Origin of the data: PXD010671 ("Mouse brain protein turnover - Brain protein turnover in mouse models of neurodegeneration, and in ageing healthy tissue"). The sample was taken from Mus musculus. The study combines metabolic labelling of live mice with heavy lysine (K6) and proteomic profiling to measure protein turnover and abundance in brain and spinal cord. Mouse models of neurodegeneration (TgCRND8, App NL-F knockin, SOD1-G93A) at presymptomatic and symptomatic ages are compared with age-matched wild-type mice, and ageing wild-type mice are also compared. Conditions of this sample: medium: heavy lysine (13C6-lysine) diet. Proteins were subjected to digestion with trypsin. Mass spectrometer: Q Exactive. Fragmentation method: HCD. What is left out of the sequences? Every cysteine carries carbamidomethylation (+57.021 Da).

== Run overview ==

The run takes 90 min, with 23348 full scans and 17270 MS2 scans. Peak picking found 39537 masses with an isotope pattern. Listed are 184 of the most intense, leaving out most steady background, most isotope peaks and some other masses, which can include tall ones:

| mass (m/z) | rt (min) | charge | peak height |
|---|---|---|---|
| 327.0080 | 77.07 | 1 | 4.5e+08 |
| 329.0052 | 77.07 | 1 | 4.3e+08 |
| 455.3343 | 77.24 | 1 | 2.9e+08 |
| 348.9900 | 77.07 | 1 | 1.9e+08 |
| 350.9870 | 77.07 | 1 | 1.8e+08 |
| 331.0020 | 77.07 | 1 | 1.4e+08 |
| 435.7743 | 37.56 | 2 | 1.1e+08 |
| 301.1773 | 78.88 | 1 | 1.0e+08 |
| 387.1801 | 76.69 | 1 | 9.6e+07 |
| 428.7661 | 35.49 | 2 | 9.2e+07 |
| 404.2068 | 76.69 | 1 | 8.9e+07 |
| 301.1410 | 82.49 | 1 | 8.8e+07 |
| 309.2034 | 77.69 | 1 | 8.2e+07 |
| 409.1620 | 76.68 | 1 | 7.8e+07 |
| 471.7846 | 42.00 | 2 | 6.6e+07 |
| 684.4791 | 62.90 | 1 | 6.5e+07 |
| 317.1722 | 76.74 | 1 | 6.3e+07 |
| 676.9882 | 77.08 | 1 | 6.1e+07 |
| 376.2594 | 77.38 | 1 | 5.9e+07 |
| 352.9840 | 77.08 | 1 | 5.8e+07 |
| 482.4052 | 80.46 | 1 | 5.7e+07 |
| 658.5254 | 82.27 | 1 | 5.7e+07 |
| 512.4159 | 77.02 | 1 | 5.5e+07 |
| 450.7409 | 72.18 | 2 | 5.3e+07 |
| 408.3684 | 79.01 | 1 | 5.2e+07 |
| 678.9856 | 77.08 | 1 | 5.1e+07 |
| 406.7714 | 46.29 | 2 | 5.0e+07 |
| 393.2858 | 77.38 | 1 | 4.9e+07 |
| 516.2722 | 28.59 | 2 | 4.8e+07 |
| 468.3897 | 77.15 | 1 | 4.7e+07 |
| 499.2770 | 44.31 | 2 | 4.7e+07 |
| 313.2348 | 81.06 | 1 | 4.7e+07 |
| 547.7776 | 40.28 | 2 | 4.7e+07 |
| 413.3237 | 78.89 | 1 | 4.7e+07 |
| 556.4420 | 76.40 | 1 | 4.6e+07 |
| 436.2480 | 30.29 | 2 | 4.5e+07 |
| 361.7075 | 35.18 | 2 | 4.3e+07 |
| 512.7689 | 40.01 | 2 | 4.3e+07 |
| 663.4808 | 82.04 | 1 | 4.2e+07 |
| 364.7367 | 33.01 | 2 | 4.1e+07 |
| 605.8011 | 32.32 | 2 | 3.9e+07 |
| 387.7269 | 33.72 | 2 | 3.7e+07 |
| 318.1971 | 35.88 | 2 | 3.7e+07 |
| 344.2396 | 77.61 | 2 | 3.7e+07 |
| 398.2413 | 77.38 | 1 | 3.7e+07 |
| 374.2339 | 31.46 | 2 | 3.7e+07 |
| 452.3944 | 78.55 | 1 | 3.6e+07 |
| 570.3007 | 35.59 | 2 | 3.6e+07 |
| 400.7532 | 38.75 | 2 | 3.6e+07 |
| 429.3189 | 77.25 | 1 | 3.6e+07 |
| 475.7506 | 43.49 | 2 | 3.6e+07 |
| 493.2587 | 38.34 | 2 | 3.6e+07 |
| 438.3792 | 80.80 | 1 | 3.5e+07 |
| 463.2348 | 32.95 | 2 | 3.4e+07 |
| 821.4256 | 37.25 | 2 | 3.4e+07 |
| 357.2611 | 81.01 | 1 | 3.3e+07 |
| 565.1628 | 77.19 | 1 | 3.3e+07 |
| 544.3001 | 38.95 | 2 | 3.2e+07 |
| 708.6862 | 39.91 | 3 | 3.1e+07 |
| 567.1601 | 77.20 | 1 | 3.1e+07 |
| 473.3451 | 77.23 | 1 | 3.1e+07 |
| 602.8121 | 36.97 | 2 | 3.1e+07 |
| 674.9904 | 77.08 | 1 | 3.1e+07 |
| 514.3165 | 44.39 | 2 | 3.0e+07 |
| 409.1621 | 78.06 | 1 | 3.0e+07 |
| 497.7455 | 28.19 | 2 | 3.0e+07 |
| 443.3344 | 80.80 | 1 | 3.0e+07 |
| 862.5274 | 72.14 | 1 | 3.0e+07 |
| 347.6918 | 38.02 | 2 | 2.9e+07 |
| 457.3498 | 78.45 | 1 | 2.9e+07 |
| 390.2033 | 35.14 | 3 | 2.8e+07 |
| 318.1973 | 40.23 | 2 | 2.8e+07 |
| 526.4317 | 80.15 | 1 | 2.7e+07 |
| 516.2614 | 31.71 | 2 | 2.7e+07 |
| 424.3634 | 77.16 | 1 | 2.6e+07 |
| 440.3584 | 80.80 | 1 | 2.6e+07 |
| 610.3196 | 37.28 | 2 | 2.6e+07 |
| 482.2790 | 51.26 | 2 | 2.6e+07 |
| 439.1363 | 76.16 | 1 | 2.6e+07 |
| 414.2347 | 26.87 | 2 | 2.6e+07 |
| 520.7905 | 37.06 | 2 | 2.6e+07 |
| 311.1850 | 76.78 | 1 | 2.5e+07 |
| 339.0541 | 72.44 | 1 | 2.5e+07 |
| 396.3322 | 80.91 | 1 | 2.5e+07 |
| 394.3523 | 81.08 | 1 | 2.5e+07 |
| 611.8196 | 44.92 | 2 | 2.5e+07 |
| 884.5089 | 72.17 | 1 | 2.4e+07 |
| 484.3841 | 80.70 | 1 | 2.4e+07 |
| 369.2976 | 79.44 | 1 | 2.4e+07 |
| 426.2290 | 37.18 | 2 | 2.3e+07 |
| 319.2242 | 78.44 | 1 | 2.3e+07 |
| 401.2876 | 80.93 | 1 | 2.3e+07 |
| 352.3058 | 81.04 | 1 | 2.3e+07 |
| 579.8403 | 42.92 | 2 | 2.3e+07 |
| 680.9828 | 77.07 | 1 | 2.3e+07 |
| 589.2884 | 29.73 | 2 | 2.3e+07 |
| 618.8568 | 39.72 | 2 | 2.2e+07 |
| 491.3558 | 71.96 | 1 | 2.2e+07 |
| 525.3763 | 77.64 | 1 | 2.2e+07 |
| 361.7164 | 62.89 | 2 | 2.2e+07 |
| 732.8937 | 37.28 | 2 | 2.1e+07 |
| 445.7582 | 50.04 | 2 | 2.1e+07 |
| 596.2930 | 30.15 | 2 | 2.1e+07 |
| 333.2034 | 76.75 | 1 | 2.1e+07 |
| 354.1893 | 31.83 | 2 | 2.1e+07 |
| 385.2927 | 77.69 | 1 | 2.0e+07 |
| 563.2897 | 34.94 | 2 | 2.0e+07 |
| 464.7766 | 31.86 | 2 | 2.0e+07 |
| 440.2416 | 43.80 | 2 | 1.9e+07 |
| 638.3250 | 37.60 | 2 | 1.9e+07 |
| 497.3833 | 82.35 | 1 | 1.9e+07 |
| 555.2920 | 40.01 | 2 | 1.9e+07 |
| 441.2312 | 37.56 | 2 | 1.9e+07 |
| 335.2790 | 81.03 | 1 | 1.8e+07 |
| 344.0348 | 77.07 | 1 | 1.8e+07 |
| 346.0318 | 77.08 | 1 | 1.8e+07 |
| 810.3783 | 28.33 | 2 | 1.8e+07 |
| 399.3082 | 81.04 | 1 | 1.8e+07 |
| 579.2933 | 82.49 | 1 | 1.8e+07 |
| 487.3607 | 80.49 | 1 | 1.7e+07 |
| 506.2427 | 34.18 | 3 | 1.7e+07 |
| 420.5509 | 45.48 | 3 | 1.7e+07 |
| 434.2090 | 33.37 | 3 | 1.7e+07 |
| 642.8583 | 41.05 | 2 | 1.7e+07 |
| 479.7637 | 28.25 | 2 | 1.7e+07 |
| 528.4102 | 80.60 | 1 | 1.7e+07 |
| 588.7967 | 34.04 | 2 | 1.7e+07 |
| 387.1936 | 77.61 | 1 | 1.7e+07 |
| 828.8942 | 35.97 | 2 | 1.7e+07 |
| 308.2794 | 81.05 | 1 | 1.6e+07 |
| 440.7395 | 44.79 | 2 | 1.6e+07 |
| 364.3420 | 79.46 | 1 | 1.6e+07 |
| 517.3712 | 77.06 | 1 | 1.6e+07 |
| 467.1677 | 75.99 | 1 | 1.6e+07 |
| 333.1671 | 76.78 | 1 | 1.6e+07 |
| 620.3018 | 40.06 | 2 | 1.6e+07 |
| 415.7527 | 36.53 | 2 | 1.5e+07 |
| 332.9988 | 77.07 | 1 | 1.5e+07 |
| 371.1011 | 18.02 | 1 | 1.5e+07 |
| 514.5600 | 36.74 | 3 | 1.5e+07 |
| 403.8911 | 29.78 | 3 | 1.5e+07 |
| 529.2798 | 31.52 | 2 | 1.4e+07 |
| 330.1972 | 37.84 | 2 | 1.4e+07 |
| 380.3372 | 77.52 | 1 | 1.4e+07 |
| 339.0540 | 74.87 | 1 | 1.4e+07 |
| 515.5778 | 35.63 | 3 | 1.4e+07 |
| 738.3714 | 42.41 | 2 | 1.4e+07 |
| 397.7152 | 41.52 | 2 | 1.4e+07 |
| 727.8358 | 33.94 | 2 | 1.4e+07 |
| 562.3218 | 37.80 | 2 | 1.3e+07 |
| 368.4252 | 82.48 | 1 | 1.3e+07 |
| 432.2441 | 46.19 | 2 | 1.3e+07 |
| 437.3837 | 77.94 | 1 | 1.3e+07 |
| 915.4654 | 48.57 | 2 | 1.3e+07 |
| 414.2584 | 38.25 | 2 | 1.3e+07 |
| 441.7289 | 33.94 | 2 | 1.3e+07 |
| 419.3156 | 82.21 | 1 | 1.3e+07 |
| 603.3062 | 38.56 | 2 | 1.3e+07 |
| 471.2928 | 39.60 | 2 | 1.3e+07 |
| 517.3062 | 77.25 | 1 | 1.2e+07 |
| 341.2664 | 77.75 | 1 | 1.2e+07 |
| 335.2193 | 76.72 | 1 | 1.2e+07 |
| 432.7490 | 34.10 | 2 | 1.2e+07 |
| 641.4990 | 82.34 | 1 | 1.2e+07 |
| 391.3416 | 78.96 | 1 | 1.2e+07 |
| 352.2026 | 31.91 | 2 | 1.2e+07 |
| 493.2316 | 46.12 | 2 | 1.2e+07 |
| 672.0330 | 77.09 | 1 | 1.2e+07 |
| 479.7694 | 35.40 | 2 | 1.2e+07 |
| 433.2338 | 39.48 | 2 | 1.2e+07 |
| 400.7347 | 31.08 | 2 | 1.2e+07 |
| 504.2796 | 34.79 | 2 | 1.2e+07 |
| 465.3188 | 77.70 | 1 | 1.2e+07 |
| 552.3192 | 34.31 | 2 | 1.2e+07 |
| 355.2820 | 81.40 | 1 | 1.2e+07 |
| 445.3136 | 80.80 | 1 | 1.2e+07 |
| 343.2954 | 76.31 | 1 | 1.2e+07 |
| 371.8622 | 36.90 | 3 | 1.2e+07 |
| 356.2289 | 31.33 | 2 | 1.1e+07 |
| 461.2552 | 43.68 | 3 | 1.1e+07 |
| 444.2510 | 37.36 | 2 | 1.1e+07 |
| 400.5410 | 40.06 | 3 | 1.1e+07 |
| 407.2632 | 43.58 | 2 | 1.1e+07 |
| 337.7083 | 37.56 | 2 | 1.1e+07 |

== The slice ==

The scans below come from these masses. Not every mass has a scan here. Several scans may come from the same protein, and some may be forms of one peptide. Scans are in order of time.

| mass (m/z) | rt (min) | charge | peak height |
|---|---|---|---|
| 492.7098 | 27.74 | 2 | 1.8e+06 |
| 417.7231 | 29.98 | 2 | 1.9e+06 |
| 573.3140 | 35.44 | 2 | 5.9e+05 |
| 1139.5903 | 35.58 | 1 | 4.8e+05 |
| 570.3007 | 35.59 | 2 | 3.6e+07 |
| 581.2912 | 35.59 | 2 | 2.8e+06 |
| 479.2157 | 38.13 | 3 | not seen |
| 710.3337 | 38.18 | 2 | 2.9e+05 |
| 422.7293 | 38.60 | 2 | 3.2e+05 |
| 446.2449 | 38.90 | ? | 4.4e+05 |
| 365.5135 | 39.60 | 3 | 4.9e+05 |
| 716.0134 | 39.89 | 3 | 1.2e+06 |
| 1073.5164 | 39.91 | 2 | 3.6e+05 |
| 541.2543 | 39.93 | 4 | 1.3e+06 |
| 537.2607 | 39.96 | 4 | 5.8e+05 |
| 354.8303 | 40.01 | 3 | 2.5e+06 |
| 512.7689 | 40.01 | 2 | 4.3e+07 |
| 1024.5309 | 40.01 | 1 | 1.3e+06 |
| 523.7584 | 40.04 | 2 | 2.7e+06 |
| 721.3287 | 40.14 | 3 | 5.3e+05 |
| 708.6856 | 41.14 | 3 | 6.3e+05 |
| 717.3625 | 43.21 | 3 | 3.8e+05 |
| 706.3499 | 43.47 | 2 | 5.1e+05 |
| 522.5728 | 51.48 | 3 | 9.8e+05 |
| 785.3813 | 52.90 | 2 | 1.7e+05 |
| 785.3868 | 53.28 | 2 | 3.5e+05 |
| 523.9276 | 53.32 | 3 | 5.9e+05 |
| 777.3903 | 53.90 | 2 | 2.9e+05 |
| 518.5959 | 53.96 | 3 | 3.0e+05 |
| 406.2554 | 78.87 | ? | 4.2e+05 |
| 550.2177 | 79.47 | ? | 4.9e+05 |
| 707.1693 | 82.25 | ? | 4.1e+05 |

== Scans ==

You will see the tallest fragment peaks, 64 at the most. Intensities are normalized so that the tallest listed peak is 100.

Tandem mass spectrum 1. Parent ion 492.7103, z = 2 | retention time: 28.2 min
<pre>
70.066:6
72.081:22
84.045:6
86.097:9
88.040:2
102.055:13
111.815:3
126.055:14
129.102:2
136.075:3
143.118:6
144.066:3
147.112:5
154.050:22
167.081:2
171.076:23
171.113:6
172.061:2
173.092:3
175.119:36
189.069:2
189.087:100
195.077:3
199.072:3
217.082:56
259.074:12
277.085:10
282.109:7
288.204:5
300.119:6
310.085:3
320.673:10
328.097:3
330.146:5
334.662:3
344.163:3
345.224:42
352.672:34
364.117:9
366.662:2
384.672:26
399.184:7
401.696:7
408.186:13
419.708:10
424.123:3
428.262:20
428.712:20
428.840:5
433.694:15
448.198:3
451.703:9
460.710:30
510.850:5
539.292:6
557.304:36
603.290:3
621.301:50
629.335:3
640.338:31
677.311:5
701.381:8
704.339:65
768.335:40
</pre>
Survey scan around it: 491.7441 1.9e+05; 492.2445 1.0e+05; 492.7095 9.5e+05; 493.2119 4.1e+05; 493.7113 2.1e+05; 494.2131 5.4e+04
Interpreted peaks: 175.12 (y1 +R); 288.20 (y2 +L); 345.22 (y3 +G); 621.30 (y5 +EM[Oxidation]); 768.34 (y6 +M[Oxidation]); 384.67 (y6^2+); 217.08 (b2 +SE); 364.12 (b3 +M[Oxidation]); 428.26 (y4-CH4SO); 557.30 (y5-CH4SO); 603.29 (y5-H2O); 704.34 (y6-CH4SO); 352.67 (y6-CH4SO^2+); 199.07 (b2-H2O); 300.12 (b3-CH4SO); 189.09 (a2); 460.71 (prec-CH4SO^2+); 143.12 (internal-GL-CO); 171.11 (internal-GL); 259.07 (internal-EM[Oxidation]-H2O); 277.09 (internal-EM[Oxidation]); 424.12 (internal-M[Oxidation]EM[Oxidation]); 84.05 (immonium E-H2O); 86.10 (immonium L/I); 102.06 (immonium E)
Possible peptides:
1. SEM[Oxidation]EM[Oxidation]GLR, probability 98%
Source protein: Hexokinase-1 (Hk1, P17710)

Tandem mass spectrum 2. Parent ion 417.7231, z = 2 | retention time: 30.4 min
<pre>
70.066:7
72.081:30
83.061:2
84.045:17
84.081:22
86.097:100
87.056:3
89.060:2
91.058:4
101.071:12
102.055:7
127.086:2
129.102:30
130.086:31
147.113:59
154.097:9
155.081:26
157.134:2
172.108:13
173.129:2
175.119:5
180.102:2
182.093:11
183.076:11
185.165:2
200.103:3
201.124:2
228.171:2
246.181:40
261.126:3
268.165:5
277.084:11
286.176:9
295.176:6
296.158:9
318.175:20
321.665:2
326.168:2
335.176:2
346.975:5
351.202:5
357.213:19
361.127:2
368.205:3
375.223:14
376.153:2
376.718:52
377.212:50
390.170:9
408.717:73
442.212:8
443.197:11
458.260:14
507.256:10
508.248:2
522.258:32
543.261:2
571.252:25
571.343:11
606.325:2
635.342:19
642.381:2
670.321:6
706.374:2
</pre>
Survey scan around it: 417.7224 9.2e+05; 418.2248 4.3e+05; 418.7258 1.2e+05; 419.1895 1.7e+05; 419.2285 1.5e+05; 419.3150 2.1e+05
Interpreted peaks: 147.11 (y1 +K); 246.18 (y2 +V); 375.22 (y3 +E); 522.26 (y4 +M[Oxidation]); 635.34 (y5 +L); 318.18 (y5^2+); 706.37 (y6 +A); 200.10 (b2 +QA); 129.10 (y1-H2O); 130.09 (y1-NH3); 228.17 (y2-H2O); 357.21 (y3-H2O); 458.26 (y4-CH4SO); 571.34 (y5-CH4SO); 286.18 (y5-CH4SO^2+); 642.38 (y6-CH4SO); 182.09 (b2-H2O); 183.08 (b2-NH3); 295.18 (b3-H2O); 296.16 (b3-NH3); 442.21 (b4-H2O); 443.20 (b4-NH3); 571.25 (b5-H2O); 670.32 (b6-H2O); 101.07 (a1); 172.11 (a2); 408.72 (prec-H2O^2+); 261.13 (internal-LM[Oxidation]); 277.08 (internal-M[Oxidation]E); 376.15 (internal-M[Oxidation]EV); 390.17 (internal-LM[Oxidation]E); 72.08 (immonium V); 84.05 (immonium E-H2O); 84.08 (immonium K-NH3); 86.10 (immonium L/I); 102.06 (immonium E)
Possible peptides:
1. QALM[Oxidation]EVK, probability 99%
Source protein: Hexokinase-1 (Hk1, P17710)

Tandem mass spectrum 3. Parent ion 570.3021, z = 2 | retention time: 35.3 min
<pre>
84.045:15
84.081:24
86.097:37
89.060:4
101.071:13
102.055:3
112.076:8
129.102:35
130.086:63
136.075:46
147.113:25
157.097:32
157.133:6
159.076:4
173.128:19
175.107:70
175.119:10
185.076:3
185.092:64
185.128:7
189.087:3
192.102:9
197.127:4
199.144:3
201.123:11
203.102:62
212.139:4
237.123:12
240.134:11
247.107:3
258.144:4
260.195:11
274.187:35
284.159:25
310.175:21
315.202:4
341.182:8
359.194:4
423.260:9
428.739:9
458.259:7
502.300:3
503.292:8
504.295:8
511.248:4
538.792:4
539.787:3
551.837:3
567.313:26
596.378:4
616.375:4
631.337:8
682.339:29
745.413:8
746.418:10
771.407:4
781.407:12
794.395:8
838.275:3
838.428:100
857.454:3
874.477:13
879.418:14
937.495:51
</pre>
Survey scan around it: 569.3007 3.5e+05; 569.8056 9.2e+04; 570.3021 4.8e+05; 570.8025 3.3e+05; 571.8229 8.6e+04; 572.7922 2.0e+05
Interpreted peaks: 147.11 (y1 +K); 310.18 (y2 +Y); 423.26 (y3 +L); 567.31 (y5 +GS); 284.16 (y5^2+); 682.34 (y6 +D); 781.41 (y7 +V); 838.43 (y8 +G); 937.50 (y9 +V); 203.10 (b2 +TT); 359.19 (b4 +VG); 458.26 (b5 +V); 129.10 (y1-H2O); 130.09 (y1-NH3); 185.09 (b2-H2O); 341.18 (b4-H2O); 175.11 (a2); 157.10 (internal-VG); 173.13 (internal-TV-CO); 201.12 (internal-TV); 240.13 (internal-TVG-H2O); 258.14 (internal-TVG); 84.08 (immonium K-NH3); 86.10 (immonium L/I); 136.08 (immonium Y)
Possible peptides:
1. TTVGVDGSLYK, probability 99%
Source protein: Hexokinase-1 (Hk1, P17710)

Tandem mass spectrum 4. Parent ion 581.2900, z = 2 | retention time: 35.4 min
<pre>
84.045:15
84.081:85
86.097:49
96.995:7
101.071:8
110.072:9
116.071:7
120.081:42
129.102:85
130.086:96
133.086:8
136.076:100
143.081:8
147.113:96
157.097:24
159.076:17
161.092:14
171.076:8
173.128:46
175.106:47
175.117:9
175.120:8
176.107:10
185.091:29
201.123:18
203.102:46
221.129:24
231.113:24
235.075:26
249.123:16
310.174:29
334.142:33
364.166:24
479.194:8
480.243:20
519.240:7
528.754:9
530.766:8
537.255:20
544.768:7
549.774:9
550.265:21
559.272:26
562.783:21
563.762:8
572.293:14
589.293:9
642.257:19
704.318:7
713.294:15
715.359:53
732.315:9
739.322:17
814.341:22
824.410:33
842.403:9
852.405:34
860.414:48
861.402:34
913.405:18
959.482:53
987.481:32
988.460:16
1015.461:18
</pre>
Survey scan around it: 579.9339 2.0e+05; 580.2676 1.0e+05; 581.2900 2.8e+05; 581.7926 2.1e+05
Relative to scan 3, the neutral mass is about 21.98 Da heavier. Shared peaks include scan 3's b2, y1 and y2. Shifted by that mass: scan 3's y6 to 704.32, y8 to 860.41, y9 to 959.48.
Interpreted peaks: 147.11 (y1 +K); 310.17 (y2 +Y); 704.32 (y6); 860.41 (y8 +GV); 959.48 (y9 +V); 480.24 (y9^2+); 530.77 (y10^2+ +T); 203.10 (b2 +TT); 739.32 (b8); 852.41 (b9 +L); 1015.46 (b10 +Y); 129.10 (y1-H2O); 130.09 (y1-NH3); 842.40 (y8-H2O); 185.09 (b2-H2O); 175.11 (a2); 824.41 (a9); 572.29 (prec-H2O^2+); 157.10 (internal-VG); 173.13 (internal-TV-CO); 201.12 (internal-TV); 84.08 (immonium K-NH3); 86.10 (immonium L/I); 136.08 (immonium Y)
Possible peptides:
1. TTVGVDGSLYK + a sodium ion in place of a proton (+21.982 Da) (site open), probability 90%
Source protein: Hexokinase-1 (Hk1, P17710)

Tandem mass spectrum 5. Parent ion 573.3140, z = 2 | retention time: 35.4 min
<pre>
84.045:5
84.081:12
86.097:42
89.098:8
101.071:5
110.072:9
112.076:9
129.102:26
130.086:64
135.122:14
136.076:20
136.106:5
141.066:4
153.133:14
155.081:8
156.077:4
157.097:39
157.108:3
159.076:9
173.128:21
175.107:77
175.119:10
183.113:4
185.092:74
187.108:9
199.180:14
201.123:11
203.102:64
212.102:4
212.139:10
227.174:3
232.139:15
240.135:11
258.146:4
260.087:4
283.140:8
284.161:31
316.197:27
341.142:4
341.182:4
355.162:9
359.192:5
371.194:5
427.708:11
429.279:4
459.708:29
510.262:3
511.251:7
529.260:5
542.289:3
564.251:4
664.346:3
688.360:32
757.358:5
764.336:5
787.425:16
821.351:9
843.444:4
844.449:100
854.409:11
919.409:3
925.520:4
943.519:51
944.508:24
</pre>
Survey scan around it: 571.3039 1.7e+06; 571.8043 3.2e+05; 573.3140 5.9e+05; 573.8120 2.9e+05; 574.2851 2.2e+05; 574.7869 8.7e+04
Relative to scan 3, this peptide measures about 6.02 Da heavier. Recurring here: that scan's b2 and b4. Moved by the same mass: that scan's y1 to 153.13, y2 to 316.20, y3 to 429.28, y6 to 688.36, y7 to 787.43.
Interpreted peaks: 153.13 (y1 +K[Label:13C(6)]); 316.20 (y2 +Y); 429.28 (y3 +L); 688.36 (y6 +DGS); 787.43 (y7 +V); 844.45 (y8 +G); 943.52 (y9 +V); 203.10 (b2 +TT); 359.19 (b4 +VG); 135.12 (y1-H2O); 136.11 (y1-NH3); 185.09 (b2-H2O); 284.16 (b3-H2O); 341.18 (b4-H2O); 175.11 (a2); 129.10 (internal-VG-CO); 157.10 (internal-VG); 173.13 (internal-TV-CO); 183.11 (internal-TV-H2O); 201.12 (internal-TV); 240.14 (internal-TVG-H2O); 258.15 (internal-TVG); 260.09 (internal-DGS); 371.19 (internal-VGVD); 86.10 (immonium L/I); 136.08 (immonium Y)
Possible peptides:
1. TTVGVDGSLYK[Label:13C(6)], probability 99%
Source protein: Hexokinase-1 (Hk1, P17710)

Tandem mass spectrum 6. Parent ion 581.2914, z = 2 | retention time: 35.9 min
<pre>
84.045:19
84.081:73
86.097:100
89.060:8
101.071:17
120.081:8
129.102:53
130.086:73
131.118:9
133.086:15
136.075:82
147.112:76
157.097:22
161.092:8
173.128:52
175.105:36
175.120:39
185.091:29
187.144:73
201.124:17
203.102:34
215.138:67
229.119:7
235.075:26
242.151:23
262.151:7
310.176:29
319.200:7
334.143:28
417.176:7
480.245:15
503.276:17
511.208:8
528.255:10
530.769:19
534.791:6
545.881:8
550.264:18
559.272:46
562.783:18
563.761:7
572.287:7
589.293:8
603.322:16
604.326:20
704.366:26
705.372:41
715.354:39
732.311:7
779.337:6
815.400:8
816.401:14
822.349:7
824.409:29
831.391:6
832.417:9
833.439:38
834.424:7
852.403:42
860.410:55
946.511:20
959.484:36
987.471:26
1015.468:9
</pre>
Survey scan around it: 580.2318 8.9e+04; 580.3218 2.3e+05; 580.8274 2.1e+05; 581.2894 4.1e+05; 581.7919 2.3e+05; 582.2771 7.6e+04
Same precursor as scan 4. Shared peaks include scan 4's b9, b10, y1, y2, y8, y9, y9^2+ and y10^2+.
Interpreted peaks: 147.11 (y1 +K); 310.18 (y2 +Y); 860.41 (y8); 959.48 (y9 +V); 480.25 (y9^2+); 530.77 (y10^2+ +T); 203.10 (b2 +TT); 852.40 (b9); 1015.47 (b10 +Y); 129.10 (y1-H2O); 130.09 (y1-NH3); 185.09 (b2-H2O); 175.11 (a2); 824.41 (a9); 987.47 (a10); 572.29 (prec-H2O^2+); 84.08 (immonium K-NH3); 86.10 (immonium L/I); 136.08 (immonium Y)
Possible peptides:
1. TTVGVDGSLYK with a sodium ion in place of a proton (+21.982 Da); the site is not settled, probability 90%
Source protein: Hexokinase-1 (Hk1, P17710)

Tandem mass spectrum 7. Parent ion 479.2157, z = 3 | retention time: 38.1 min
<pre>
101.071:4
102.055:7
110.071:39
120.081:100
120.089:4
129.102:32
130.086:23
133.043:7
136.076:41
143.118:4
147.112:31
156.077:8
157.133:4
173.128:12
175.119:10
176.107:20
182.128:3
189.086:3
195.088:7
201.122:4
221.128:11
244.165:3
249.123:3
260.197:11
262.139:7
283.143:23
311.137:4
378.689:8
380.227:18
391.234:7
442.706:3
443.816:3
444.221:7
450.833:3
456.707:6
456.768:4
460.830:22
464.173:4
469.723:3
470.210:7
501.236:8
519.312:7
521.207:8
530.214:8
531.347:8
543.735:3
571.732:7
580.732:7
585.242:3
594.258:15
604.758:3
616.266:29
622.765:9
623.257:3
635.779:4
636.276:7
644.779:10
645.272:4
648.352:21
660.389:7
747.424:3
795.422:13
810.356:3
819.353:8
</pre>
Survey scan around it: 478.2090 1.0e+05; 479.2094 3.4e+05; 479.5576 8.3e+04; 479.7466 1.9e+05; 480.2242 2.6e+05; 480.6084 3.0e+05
Interpreted peaks: 147.11 (y1 +K); 262.14 (y2 +D); 543.74 (y10^2+); 594.26 (y11^2+ +T); 644.78 (y12^2+ +T); 249.12 (b2 +FT); 129.10 (y1-H2O); 130.09 (y1-NH3); 635.78 (y12-H2O^2+); 221.13 (a2); 102.06 (immonium E); 120.08 (immonium F)
Possible peptides:
1. FTTSDVAAIETDK, carrying a calcium ion in place of two protons (+37.947 Da) at an undetermined site, probability 30%
Source protein: Hexokinase-1 (Hk1, P17710), if the peptide is right

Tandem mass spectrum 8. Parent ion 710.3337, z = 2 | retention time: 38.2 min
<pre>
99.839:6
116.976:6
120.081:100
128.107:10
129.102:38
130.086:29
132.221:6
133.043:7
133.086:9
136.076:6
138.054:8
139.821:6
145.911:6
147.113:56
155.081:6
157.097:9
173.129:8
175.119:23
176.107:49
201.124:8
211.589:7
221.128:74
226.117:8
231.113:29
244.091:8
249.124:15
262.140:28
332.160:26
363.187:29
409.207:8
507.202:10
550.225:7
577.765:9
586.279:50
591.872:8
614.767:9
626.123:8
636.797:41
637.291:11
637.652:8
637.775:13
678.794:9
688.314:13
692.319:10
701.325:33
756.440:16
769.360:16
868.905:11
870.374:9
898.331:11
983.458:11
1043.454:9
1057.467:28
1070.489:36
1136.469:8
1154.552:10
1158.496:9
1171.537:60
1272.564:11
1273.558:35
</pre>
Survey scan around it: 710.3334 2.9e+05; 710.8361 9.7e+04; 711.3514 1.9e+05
Interpreted peaks: 147.11 (y1 +K); 262.14 (y2 +D); 363.19 (y3 +T); 769.36 (y7); 983.46 (y9 +DV); 1070.49 (y10 +S); 1171.54 (y11 +T); 586.28 (y11^2+); 636.80 (y12^2+ +T); 249.12 (b2 +FT); 1057.47 (b10); 1273.56 (b12 +TD); 129.10 (y1-H2O); 130.09 (y1-NH3); 577.77 (y11-NH3^2+); 231.11 (b2-H2O); 332.16 (b3-H2O); 221.13 (a2); 701.33 (prec-H2O^2+); 120.08 (immonium F)
Possible peptides:
1. FTTSDVAAIETDK with a sodium ion in place of a proton (+21.982 Da) (unlocalised), probability 90%
Source protein: Hexokinase-1 (Hk1, P17710)

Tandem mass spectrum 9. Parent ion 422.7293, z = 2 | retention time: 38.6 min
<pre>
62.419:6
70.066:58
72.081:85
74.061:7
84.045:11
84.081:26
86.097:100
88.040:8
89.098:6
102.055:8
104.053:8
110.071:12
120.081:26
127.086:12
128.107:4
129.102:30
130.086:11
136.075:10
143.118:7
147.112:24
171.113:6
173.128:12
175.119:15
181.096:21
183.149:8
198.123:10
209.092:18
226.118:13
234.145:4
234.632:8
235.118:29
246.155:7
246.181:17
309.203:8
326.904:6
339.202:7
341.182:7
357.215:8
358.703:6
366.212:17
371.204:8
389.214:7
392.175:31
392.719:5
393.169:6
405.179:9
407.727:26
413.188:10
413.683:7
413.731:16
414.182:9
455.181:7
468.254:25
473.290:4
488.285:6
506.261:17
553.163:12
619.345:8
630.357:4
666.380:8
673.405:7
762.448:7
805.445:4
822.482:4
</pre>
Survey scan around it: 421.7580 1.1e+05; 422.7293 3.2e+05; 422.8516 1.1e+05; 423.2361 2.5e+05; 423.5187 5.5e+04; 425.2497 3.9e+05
Interpreted peaks: 147.11 (y1 +K); 246.18 (y2 +V); 506.26 (y4 +ME); 619.35 (y5 +L); 226.12 (b2 +[Delta:H(2)C(2)]-QA); 339.20 (b3 +L); 129.10 (y1-H2O); 130.09 (y1-NH3); 357.22 (y3-H2O); 209.09 (b2-NH3); 127.09 (a1); 198.12 (a2); 413.73 (prec-H2O^2+); 72.08 (immonium V); 84.05 (immonium E-H2O); 84.08 (immonium K-NH3); 86.10 (immonium L/I); 102.06 (immonium E); 104.05 (immonium M)
Possible peptides:
1. [Delta:H(2)C(2)]-QALMEVK, probability 85%
Source protein: Hexokinase-1 (Hk1, P17710)

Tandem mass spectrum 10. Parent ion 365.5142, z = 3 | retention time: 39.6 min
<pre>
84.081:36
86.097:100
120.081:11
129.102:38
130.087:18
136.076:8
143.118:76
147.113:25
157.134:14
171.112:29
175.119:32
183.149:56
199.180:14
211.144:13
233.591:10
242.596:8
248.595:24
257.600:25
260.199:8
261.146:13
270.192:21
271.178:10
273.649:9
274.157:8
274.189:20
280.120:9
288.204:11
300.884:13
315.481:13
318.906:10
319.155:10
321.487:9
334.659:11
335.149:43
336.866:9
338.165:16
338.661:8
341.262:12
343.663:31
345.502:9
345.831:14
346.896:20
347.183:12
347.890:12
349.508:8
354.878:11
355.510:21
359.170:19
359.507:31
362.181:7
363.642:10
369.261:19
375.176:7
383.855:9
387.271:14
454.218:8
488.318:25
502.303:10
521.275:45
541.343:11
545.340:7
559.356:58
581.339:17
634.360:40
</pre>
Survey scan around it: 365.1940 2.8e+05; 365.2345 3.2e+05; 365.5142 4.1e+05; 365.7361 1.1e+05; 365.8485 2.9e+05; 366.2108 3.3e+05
Interpreted peaks: 175.12 (y1 +R); 274.19 (y2 +V); 257.60 (y4^2+ +SD[Cation:Ca]); 363.64 (y6^2+ +PD); 270.19 (b2 +RL); 369.26 (b3 +V); 581.34 (b5 +PD); 248.60 (y4-H2O^2+); 341.26 (a3); 359.51 (prec-H2O^3+); 86.10 (immonium L/I)
Possible peptides:
1. RLVPDSDVR and a calcium ion in place of two protons (+37.947 Da), position not fixed by the fragments, probability 90%
Source protein: Hexokinase-1 (Hk1, P17710)

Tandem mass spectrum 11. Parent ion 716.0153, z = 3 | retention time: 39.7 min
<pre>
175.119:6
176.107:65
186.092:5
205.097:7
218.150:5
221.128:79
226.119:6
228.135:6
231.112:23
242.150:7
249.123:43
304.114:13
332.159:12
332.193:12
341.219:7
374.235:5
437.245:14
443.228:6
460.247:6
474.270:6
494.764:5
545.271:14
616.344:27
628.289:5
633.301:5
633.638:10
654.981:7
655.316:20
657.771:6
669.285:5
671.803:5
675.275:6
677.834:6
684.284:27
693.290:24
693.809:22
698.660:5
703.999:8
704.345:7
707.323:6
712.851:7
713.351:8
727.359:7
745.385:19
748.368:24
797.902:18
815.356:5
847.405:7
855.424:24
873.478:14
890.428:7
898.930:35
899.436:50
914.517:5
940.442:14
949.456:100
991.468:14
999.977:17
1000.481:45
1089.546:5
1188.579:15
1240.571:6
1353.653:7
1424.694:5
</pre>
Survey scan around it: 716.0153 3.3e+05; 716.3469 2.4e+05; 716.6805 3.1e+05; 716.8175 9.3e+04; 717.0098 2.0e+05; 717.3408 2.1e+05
Compared with scan 8, the neutral mass is about 726.37 Da heavier. Shared peaks include that scan's b2. Moved by the same mass, divided by the ion's charge: scan 8's y1 to 873.48 (y8 here), y3 to 1089.55 (y10 here), y11^2+ to 949.46 (y18^2+ here), y12^2+ to 999.98 (y19^2+ here).
Interpreted peaks: 218.15 (y2 +AK); 332.19 (y3 +N); 460.25 (y4 +Q); 616.34 (y6 +GV); 745.39 (y7 +E); 873.48 (y8 +K); 437.25 (y8^2+); 494.76 (y9^2+ +D); 1089.55 (y10 +T); 545.27 (y10^2+); 1240.57 (y11 +E[Cation:Na]); 1353.65 (y12 +I); 1424.69 (y13 +A); 712.85 (y13^2+); 748.37 (y14^2+ +A); 797.90 (y15^2+ +V); 855.42 (y16^2+ +D); 898.93 (y17^2+ +S); 949.46 (y18^2+ +T); 999.98 (y19^2+ +T); 249.12 (b2 +FT); 1000.48 (b19^2+); 443.23 (y4-NH3); 704.35 (y13-NH3^2+); 890.43 (y17-NH3^2+); 940.44 (y18-H2O^2+); 231.11 (b2-H2O); 332.16 (b3-H2O); 991.47 (b19-H2O^2+); 221.13 (a2); 228.14 (internal-VQ); 242.15 (internal-VAA); 304.11 (internal-TSD); 713.35 (y13^2+ 13C); 899.44 (y17^2+ 13C)
Possible peptides:
1. FTTSDVAAIETDKEGVQNAK, carrying a sodium ion in place of a proton (+21.982 Da) at an undetermined site, probability 90%
Source protein: Hexokinase-1 (Hk1, P17710)

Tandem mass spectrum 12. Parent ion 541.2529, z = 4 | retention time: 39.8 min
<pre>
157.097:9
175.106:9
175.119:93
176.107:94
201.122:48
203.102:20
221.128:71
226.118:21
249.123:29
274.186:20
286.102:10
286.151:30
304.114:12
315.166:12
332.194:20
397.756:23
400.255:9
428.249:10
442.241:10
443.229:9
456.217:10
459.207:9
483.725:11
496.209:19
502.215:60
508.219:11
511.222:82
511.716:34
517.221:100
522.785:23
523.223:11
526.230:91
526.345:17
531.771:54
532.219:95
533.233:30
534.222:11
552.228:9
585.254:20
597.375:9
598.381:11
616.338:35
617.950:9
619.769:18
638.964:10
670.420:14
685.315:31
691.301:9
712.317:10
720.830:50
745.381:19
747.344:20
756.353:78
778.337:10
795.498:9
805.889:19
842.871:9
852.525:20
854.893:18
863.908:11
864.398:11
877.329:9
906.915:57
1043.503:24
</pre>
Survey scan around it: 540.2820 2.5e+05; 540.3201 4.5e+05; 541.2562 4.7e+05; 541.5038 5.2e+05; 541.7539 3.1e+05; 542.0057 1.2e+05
Interpreted peaks: 332.19 (y3 +NAK); 616.34 (y6 +GVQ); 745.38 (y7 +E); 685.32 (y12^2+); 720.83 (y13^2+ +A); 756.35 (y14^2+ +A); 805.89 (y15^2+ +V); 906.92 (y17^2+ +SD); 249.12 (b2 +FT); 552.23 (b5 +TSD); 201.12 (y2-NH3); 315.17 (y3-NH3); 442.24 (y4-H2O); 619.77 (y11-H2O^2+); 712.32 (y13-NH3^2+); 747.34 (y14-H2O^2+); 854.89 (y16-NH3^2+); 534.22 (b5-H2O); 842.87 (b16-H2O^2+); 221.13 (a2); 286.10 (internal-TSD-H2O); 304.11 (internal-TSD)
Possible peptides:
1. FTTSDVAAIETDKEGVQNAK with a calcium ion in place of two protons (+37.947 Da); the site is not settled, probability 40%
Source protein: Hexokinase-1 (Hk1, P17710), if the peptide is right

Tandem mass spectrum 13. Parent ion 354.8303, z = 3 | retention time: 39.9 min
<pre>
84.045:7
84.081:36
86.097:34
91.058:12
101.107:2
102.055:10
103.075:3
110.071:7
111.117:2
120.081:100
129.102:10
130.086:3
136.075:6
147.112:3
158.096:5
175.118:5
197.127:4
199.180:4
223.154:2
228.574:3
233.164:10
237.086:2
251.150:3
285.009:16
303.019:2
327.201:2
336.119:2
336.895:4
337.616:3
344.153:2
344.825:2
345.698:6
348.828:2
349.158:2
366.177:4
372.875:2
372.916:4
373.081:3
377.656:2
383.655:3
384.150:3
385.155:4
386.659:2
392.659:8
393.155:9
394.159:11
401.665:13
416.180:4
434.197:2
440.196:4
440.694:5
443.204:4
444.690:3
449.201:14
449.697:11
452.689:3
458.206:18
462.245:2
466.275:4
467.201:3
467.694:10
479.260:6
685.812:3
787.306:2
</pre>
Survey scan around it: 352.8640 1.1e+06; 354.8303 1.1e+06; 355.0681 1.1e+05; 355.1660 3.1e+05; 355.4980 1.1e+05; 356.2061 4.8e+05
Interpreted peaks: no assignments
Possible peptides: not identified

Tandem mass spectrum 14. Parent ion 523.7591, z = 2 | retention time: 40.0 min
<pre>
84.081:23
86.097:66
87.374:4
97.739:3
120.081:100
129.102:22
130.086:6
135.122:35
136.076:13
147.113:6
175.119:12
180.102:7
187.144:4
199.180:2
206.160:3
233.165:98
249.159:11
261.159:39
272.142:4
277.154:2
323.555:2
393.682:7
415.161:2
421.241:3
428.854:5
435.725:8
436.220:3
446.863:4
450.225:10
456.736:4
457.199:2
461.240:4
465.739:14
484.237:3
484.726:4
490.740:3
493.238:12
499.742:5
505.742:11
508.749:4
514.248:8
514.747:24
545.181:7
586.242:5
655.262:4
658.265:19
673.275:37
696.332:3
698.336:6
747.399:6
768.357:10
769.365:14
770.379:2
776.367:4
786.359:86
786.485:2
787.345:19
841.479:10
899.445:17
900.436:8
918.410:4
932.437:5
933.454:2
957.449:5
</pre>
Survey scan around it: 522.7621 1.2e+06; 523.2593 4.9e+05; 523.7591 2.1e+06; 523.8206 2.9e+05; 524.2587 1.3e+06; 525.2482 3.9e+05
Interpreted peaks: 147.11 (y1 +K); 586.24 (y6); 673.28 (y7 +S); 786.36 (y8 +L); 393.68 (y8^2+); 899.45 (y9 +L); 450.23 (y9^2+); 261.16 (b2 +FL); 129.10 (y1-H2O); 130.09 (y1-NH3); 655.26 (y7-H2O); 233.17 (a2); 84.08 (immonium K-NH3); 86.10 (immonium L/I); 120.08 (immonium F)
Possible peptides:
1. FLLSESGSGK plus a sodium ion in place of a proton (+21.982 Da), site not determined, probability 90%
Source protein: Hexokinase-1 (Hk1, P17710)

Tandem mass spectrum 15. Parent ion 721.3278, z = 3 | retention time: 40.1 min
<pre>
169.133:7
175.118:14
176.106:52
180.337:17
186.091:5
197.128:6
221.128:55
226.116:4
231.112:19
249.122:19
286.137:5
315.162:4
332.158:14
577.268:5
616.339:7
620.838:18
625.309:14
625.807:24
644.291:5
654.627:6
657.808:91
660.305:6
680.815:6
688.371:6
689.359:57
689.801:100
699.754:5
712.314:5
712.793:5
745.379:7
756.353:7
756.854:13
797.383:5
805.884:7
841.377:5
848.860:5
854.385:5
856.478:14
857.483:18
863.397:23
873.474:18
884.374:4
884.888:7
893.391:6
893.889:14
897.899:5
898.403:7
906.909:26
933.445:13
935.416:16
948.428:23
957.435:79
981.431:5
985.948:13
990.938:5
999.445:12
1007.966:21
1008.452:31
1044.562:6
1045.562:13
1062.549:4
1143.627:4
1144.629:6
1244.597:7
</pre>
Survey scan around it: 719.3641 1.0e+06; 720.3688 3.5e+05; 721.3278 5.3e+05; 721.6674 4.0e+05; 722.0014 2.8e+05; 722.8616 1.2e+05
Compared with scan 11, the neutral mass is about 15.94 Da heavier. The peaks in common include that scan's b2, y6, y7 and y8. Shifted by that mass, divided by the ion's charge: scan 11's b19^2+ to 1008.45, y14^2+ to 756.35, y15^2+ to 805.88, y16^2+ to 863.40, y17^2+ to 906.91.
Interpreted peaks: 616.34 (y6); 745.38 (y7 +E); 873.47 (y8 +K); 756.35 (y14^2+); 805.88 (y15^2+ +V); 863.40 (y16^2+ +D); 906.91 (y17^2+ +S); 957.44 (y18^2+ +T); 1007.97 (y19^2+ +T); 249.12 (b2 +FT); 1008.45 (b19^2+); 315.16 (y3-NH3); 712.31 (y13-NH3^2+); 854.39 (y16-H2O^2+); 897.90 (y17-H2O^2+); 898.40 (y17-NH3^2+); 948.43 (y18-H2O^2+); 231.11 (b2-H2O); 332.16 (b3-H2O); 999.45 (b19-H2O^2+); 221.13 (a2); 286.14 (internal-DVA); 756.85 (y14^2+ 13C)
Possible peptides:
1. FTTSDVAAIETDKEGVQNAK plus a calcium ion in place of two protons (+37.947 Da), site not determined, probability 90%
Source protein: Hexokinase-1 (Hk1, P17710)

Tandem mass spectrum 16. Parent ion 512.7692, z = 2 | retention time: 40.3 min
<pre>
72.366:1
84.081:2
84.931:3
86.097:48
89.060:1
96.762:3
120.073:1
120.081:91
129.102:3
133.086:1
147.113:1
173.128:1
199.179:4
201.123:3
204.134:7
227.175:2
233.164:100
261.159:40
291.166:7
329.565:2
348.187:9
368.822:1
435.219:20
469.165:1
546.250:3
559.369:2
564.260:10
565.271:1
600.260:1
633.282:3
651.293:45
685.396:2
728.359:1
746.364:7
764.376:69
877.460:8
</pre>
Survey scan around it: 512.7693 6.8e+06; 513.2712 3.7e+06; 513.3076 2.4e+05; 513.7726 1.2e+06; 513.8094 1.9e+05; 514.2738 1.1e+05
Against scan 14, this peptide measures about 21.98 Da lighter. Recurring here: that scan's b2 and y1. Shifted by that mass: scan 14's y6 to 564.26, y7 to 651.29, y8 to 764.38, y9 to 877.46.
Interpreted peaks: 147.11 (y1 +K); 204.13 (y2 +G); 291.17 (y3 +S); 348.19 (y4 +G); 435.22 (y5 +S); 564.26 (y6 +E); 651.29 (y7 +S); 764.38 (y8 +L); 877.46 (y9 +L); 261.16 (b2 +FL); 129.10 (y1-H2O); 546.25 (y6-H2O); 633.28 (y7-H2O); 746.36 (y8-H2O); 233.16 (a2); 173.13 (internal-LS-CO); 199.18 (internal-LL-CO); 201.12 (internal-LS); 227.18 (internal-LL); 84.08 (immonium K-NH3); 86.10 (immonium L/I); 120.08 (immonium F)
Possible peptides:
1. FLLSESGSGK, probability 99%
Source protein: Hexokinase-1 (Hk1, P17710)

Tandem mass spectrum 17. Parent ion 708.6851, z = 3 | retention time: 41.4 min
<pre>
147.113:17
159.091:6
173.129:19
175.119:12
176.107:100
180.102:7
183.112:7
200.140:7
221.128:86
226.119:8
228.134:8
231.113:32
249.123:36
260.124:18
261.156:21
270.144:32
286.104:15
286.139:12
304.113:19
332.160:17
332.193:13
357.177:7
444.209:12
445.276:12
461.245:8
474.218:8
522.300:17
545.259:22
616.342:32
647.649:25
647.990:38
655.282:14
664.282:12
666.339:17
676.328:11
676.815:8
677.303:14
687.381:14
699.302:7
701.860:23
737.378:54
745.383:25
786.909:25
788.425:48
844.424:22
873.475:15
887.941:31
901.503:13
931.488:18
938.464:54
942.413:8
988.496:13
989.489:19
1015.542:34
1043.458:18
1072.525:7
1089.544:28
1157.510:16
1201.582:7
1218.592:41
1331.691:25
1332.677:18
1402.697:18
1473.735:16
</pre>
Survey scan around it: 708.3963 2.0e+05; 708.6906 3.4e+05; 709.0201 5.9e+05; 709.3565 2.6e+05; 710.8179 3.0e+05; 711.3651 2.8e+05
Relative to scan 11, the neutral mass is about 21.99 Da lighter. Recurring here: scan 11's b2, y3, y6, y7, y8 and y10. Moved by the same mass, divided by the ion's charge: scan 11's b19^2+ to 989.49, y11 to 1218.59, y12 to 1331.69, y13 to 1402.70, y13^2+ to 701.86.
Interpreted peaks: 147.11 (y1 +K); 332.19 (y3 +NA); 616.34 (y6 +GVQ); 745.38 (y7 +E); 873.48 (y8 +K); 988.50 (y9 +D); 1089.54 (y10 +T); 1218.59 (y11 +E); 1331.69 (y12 +I); 666.34 (y12^2+); 1402.70 (y13 +A); 701.86 (y13^2+); 1473.74 (y14 +A); 737.38 (y14^2+); 786.91 (y15^2+ +V); 844.42 (y16^2+ +D); 887.94 (y17^2+ +S); 938.46 (y18^2+ +T); 249.12 (b2 +FT); 989.49 (b19^2+); 200.14 (y2-H2O); 1072.53 (y10-NH3); 1201.58 (y11-NH3); 231.11 (b2-H2O); 332.16 (b3-H2O); 221.13 (a2); 228.13 (internal-VQ); 286.10 (internal-TSD-H2O); 286.14 (internal-DVA); 304.11 (internal-TSD); 357.18 (internal-DVAA); 474.22 (internal-ETDK)
Possible peptides:
1. FTTSDVAAIETDKEGVQNAK, probability 99%
Source protein: Hexokinase-1 (Hk1, P17710)

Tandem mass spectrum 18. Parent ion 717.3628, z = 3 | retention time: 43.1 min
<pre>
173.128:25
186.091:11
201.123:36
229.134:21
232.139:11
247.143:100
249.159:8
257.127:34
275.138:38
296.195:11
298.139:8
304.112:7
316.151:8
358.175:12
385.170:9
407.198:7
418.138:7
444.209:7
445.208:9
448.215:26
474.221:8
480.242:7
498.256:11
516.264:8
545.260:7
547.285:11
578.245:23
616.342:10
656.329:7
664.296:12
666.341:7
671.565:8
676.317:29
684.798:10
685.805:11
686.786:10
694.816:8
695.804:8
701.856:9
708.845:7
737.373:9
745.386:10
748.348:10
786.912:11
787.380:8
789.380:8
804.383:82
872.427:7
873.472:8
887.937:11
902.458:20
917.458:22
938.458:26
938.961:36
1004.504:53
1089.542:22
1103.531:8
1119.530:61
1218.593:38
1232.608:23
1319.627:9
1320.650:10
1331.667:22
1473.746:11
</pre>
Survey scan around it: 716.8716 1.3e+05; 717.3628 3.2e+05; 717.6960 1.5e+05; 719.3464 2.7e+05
Against scan 17, the neutral mass is about 26.03 Da heavier. Recurring here: scan 17's y12, y12^2+, y13^2+, y14, y14^2+, y15^2+, y17^2+ and y18^2+.
Interpreted peaks: 616.34 (y6); 745.39 (y7 +E); 873.47 (y8 +K); 1089.54 (y10 +TD); 1218.59 (y11 +E); 1331.67 (y12 +I); 666.34 (y12^2+); 701.86 (y13^2+ +A); 1473.75 (y14 +A); 737.37 (y14^2+); 786.91 (y15^2+ +V); 887.94 (y17^2+ +SD); 938.46 (y18^2+ +T); 275.14 (b2 +[Delta:H(2)C(2)]-FT); 578.25 (b5 +TSD); 748.35 (b7 +VA); 201.12 (y2-NH3); 257.13 (b2-H2O); 358.18 (b3-H2O); 445.21 (b4-H2O); 787.38 (b15-H2O^2+); 247.14 (a2); 304.11 (internal-TSD); 938.96 (y18^2+ 13C)
Possible peptides:
1. [Delta:H(2)C(2)]-FTTSDVAAIETDKEGVQNAK, probability 75%
Source protein: Hexokinase-1 (Hk1, P17710), if the peptide is right

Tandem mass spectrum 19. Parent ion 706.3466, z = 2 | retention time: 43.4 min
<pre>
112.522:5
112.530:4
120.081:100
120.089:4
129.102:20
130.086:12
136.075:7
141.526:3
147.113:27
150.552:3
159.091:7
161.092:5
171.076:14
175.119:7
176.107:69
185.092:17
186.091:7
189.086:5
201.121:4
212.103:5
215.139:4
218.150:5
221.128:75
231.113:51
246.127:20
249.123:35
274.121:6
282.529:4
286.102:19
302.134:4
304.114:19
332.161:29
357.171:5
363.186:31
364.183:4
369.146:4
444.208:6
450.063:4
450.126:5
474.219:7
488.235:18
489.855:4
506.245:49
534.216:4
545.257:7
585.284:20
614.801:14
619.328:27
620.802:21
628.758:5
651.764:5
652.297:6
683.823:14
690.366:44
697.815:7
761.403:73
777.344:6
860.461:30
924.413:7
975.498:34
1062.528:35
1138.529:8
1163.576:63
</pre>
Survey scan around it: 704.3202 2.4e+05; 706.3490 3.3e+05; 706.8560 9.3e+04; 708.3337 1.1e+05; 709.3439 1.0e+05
Compared with scan 8, the neutral mass is about 7.97 Da lighter. Shared peaks include scan 8's b2, y1 and y3. Moved by the same mass: scan 8's y7 to 761.40, y9 to 975.50, y10 to 1062.53, y11 to 1163.58.
Interpreted peaks: 147.11 (y1 +K); 363.19 (y3 +TD); 506.25 (y4 +E[Methyl]); 619.33 (y5 +I); 690.37 (y6 +A); 761.40 (y7 +A); 975.50 (y9 +DV); 1062.53 (y10 +S); 1163.58 (y11 +T); 249.12 (b2 +FT); 129.10 (y1-H2O); 130.09 (y1-NH3); 488.24 (y4-H2O); 231.11 (b2-H2O); 332.16 (b3-H2O); 534.22 (b5-H2O); 221.13 (a2); 161.09 (internal-TS-CO); 171.08 (internal-TS-H2O); 189.09 (internal-TS); 286.10 (internal-TSD-H2O); 302.13 (internal-SDV); 304.11 (internal-TSD); 120.08 (immonium F)
Possible peptides:
1. FTTSDVAAIE[Methyl]TDK, probability 90%
Source protein: Hexokinase-1 (Hk1, P17710)

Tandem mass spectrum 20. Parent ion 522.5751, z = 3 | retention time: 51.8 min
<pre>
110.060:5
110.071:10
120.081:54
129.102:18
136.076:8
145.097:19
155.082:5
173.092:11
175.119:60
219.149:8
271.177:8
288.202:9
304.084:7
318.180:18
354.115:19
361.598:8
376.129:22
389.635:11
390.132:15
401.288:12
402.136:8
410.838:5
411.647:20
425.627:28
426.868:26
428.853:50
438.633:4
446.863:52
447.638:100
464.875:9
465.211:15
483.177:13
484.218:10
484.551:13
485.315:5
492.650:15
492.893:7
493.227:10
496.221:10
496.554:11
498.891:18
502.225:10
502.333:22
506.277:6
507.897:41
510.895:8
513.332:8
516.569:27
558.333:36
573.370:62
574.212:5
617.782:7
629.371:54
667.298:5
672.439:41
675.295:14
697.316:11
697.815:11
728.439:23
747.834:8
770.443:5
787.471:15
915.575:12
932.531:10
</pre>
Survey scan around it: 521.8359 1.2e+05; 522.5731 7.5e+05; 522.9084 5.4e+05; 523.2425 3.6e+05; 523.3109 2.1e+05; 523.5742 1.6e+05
Interpreted peaks: no assignments
Possible peptides: no confident match

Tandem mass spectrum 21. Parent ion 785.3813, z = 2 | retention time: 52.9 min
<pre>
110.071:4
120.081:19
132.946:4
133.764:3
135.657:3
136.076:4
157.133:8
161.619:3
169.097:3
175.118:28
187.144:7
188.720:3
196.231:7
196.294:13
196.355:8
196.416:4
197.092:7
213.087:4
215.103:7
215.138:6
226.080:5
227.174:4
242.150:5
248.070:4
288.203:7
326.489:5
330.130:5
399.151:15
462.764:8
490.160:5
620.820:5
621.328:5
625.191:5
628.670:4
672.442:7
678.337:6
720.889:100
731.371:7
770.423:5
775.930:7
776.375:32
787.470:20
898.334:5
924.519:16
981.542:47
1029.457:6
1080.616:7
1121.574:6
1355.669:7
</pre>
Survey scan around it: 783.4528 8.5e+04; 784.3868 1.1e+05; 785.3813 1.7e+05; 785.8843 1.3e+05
Interpreted peaks: 175.12 (y1 +R); 288.20 (y2 +L); 672.44 (y6); 787.47 (y7 +D); 924.52 (y8 +H); 462.76 (y8^2+); 981.54 (y9 +G); 1080.62 (y10 +V); 620.82 (y11^2+ +C); 1355.67 (y12 +D); 678.34 (y12^2+); 215.10 (b2 +[Acetyl]-AT); 330.13 (b3 +D); 490.16 (b4 +C); 898.33 (b8); 197.09 (b2-H2O); 776.38 (prec-H2O^2+); 187.14 (internal-TL-CO); 215.14 (internal-TL); 227.17 (internal-LL); 110.07 (immonium H)
Possible peptides:
1. [Acetyl]-ATDCVGHDVATLLR, probability 80%
Source protein: Hexokinase-1 (Hk1, P17710), if the peptide is right

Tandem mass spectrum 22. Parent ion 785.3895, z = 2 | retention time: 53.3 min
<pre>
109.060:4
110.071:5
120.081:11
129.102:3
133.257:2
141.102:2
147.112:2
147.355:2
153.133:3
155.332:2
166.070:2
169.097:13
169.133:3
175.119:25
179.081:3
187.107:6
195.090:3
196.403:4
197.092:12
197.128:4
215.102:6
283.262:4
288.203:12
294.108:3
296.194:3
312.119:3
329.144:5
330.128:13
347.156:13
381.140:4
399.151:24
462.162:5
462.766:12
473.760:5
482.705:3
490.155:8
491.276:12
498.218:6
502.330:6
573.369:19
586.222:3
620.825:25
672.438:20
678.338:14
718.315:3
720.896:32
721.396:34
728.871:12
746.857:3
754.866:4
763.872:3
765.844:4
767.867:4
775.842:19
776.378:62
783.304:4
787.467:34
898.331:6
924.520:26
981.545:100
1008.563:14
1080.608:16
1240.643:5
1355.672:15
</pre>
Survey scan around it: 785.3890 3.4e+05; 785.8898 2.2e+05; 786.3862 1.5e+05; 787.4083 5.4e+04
Interpreted peaks: 175.12 (y1 +R); 288.20 (y2 +L); 502.33 (y4 +TL); 573.37 (y5 +A); 672.44 (y6 +V); 787.47 (y7 +D); 924.52 (y8 +H); 462.77 (y8^2+); 981.55 (y9 +G); 491.28 (y9^2+); 1080.61 (y10 +V); 1240.64 (y11 +C); 620.83 (y11^2+); 1355.67 (y12 +D); 678.34 (y12^2+); 728.87 (y13^2+ +T); 215.10 (b2 +[Acetyl]-AT); 330.13 (b3 +D); 490.16 (b4 +C); 783.30 (b7 +VGH); 898.33 (b8 +D); 197.09 (b2-H2O); 312.12 (b3-H2O); 187.11 (a2); 462.16 (a4); 776.38 (prec-H2O^2+); 110.07 (immonium H)
Possible peptides:
1. [Acetyl]-ATDCVGHDVATLLR, probability 85%
Source protein: Hexokinase-1 (Hk1, P17710)

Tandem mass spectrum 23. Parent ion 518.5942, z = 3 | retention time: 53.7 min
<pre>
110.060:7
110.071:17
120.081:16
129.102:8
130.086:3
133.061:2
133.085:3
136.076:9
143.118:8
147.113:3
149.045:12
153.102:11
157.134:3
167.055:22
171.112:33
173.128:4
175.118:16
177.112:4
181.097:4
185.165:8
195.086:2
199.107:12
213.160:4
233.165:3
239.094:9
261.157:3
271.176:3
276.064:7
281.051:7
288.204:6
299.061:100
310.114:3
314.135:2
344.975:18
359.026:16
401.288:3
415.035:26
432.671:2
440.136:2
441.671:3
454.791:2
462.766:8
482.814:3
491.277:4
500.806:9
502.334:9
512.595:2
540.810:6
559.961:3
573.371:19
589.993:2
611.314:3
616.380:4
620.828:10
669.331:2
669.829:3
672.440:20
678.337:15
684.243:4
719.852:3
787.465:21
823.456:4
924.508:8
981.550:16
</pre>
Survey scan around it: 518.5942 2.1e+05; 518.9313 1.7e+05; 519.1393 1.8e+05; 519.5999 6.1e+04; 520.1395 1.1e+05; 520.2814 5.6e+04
Compared with scan 22, the neutral mass is about 16.00 Da lighter. The peaks in common include that scan's y5, y6, y7, y8^2+, y9, y9^2+, y11^2+ and y12^2+.
Interpreted peaks: 175.12 (y1 +R); 288.20 (y2 +L); 401.29 (y3 +L); 502.33 (y4 +T); 573.37 (y5 +A); 672.44 (y6 +V); 787.47 (y7 +D); 462.77 (y8^2+ +H); 981.55 (y9 +G); 491.28 (y9^2+); 540.81 (y10^2+ +V); 620.83 (y11^2+ +C); 678.34 (y12^2+ +D); 199.11 (b2 +[Delta:H(2)C(2)]-AT); 314.14 (b3 +D); 441.67 (b8^2+); 271.18 (y2-NH3); 669.33 (y12-H2O^2+); 669.83 (y12-NH3^2+); 719.85 (y13-H2O^2+); 181.10 (b2-H2O); 432.67 (b8-H2O^2+); 171.11 (a2); 512.60 (prec-H2O^3+); 195.09 (internal-GH); 276.06 (internal-DC); 310.11 (internal-GHD); 110.07 (immonium H)
Possible peptides:
1. [Delta:H(2)C(2)]-ATDCVGHDVATLLR, probability 85%
Source protein: Hexokinase-1 (Hk1, P17710)

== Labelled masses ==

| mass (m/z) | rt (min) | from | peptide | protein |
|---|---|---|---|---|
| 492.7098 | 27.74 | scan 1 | SEM[Oxidation]EM[Oxidation]GLR | Hk1 |
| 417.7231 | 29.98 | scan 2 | QALM[Oxidation]EVK | Hk1 |
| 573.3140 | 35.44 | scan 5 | TTVGVDGSLYK[Label:13C(6)] | Hk1 |
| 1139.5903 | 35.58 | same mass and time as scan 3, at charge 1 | TTVGVDGSLYK | Hk1 |
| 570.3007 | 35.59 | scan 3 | TTVGVDGSLYK | Hk1 |
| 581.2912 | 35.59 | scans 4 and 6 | TTVGVDGSLYK and a sodium ion in place of a proton (+21.982 Da), position not fixed by the fragments | Hk1 |
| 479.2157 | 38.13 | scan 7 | FTTSDVAAIETDK, carrying a calcium ion in place of two protons (+37.947 Da) at an undetermined site (only a guess) | Hk1, if the peptide is right |
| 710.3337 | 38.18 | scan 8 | FTTSDVAAIETDK plus a sodium ion in place of a proton (+21.982 Da), site not determined | Hk1 |
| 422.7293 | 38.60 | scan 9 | [Delta:H(2)C(2)]-QALMEVK | Hk1 |
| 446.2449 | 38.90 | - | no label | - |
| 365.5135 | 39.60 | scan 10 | RLVPDSDVR with a calcium ion in place of two protons (+37.947 Da); the site is not settled | Hk1 |
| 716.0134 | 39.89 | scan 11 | FTTSDVAAIETDKEGVQNAK plus a sodium ion in place of a proton (+21.982 Da), site not determined | Hk1 |
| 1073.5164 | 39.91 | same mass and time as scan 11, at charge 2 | FTTSDVAAIETDKEGVQNAK with a sodium ion in place of a proton (+21.982 Da); the site is not settled | Hk1 |
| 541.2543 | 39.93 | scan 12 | FTTSDVAAIETDKEGVQNAK with a calcium ion in place of two protons (+37.947 Da); the site is not settled (only a guess) | Hk1, if the peptide is right |
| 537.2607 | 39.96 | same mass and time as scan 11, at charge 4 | FTTSDVAAIETDKEGVQNAK with a sodium ion in place of a proton (+21.982 Da) (unlocalised) | Hk1 |
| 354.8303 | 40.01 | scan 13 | no label | - |
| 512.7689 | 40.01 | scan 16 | FLLSESGSGK | Hk1 |
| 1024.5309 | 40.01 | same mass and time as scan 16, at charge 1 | FLLSESGSGK | Hk1 |
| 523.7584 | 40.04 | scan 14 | FLLSESGSGK with a sodium ion in place of a proton (+21.982 Da) (unlocalised) | Hk1 |
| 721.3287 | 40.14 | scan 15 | FTTSDVAAIETDKEGVQNAK, carrying a calcium ion in place of two protons (+37.947 Da) at an undetermined site | Hk1 |
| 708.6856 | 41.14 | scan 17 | FTTSDVAAIETDKEGVQNAK | Hk1 |
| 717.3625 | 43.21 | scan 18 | [Delta:H(2)C(2)]-FTTSDVAAIETDKEGVQNAK (uncertain) | Hk1, if the peptide is right |
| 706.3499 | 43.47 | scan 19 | FTTSDVAAIE[Methyl]TDK | Hk1 |
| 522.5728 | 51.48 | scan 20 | no label | - |
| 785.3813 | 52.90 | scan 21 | [Acetyl]-ATDCVGHDVATLLR (uncertain) | Hk1, if the peptide is right |
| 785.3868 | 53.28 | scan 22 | [Acetyl]-ATDCVGHDVATLLR | Hk1 |
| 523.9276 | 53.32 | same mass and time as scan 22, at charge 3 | [Acetyl]-ATDCVGHDVATLLR | Hk1 |
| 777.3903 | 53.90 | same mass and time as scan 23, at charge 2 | [Delta:H(2)C(2)]-ATDCVGHDVATLLR | Hk1 |
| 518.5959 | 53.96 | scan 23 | [Delta:H(2)C(2)]-ATDCVGHDVATLLR | Hk1 |
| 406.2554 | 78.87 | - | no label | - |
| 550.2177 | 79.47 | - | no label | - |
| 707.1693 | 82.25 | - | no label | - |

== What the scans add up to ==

- Scans 1, 2, 3, 4, 5, 6, 8, 9, 10, 11, 14, 15, 16, 17, 19, 22 and 23: 8 peptides of Hexokinase-1 (Hk1, P17710). These scans cover residues 390-409, 464-474, 489-507, 538-544, 549-556 and 681-694 of its 974 residues. Scans 7, 12, 18 and 21 may belong here too.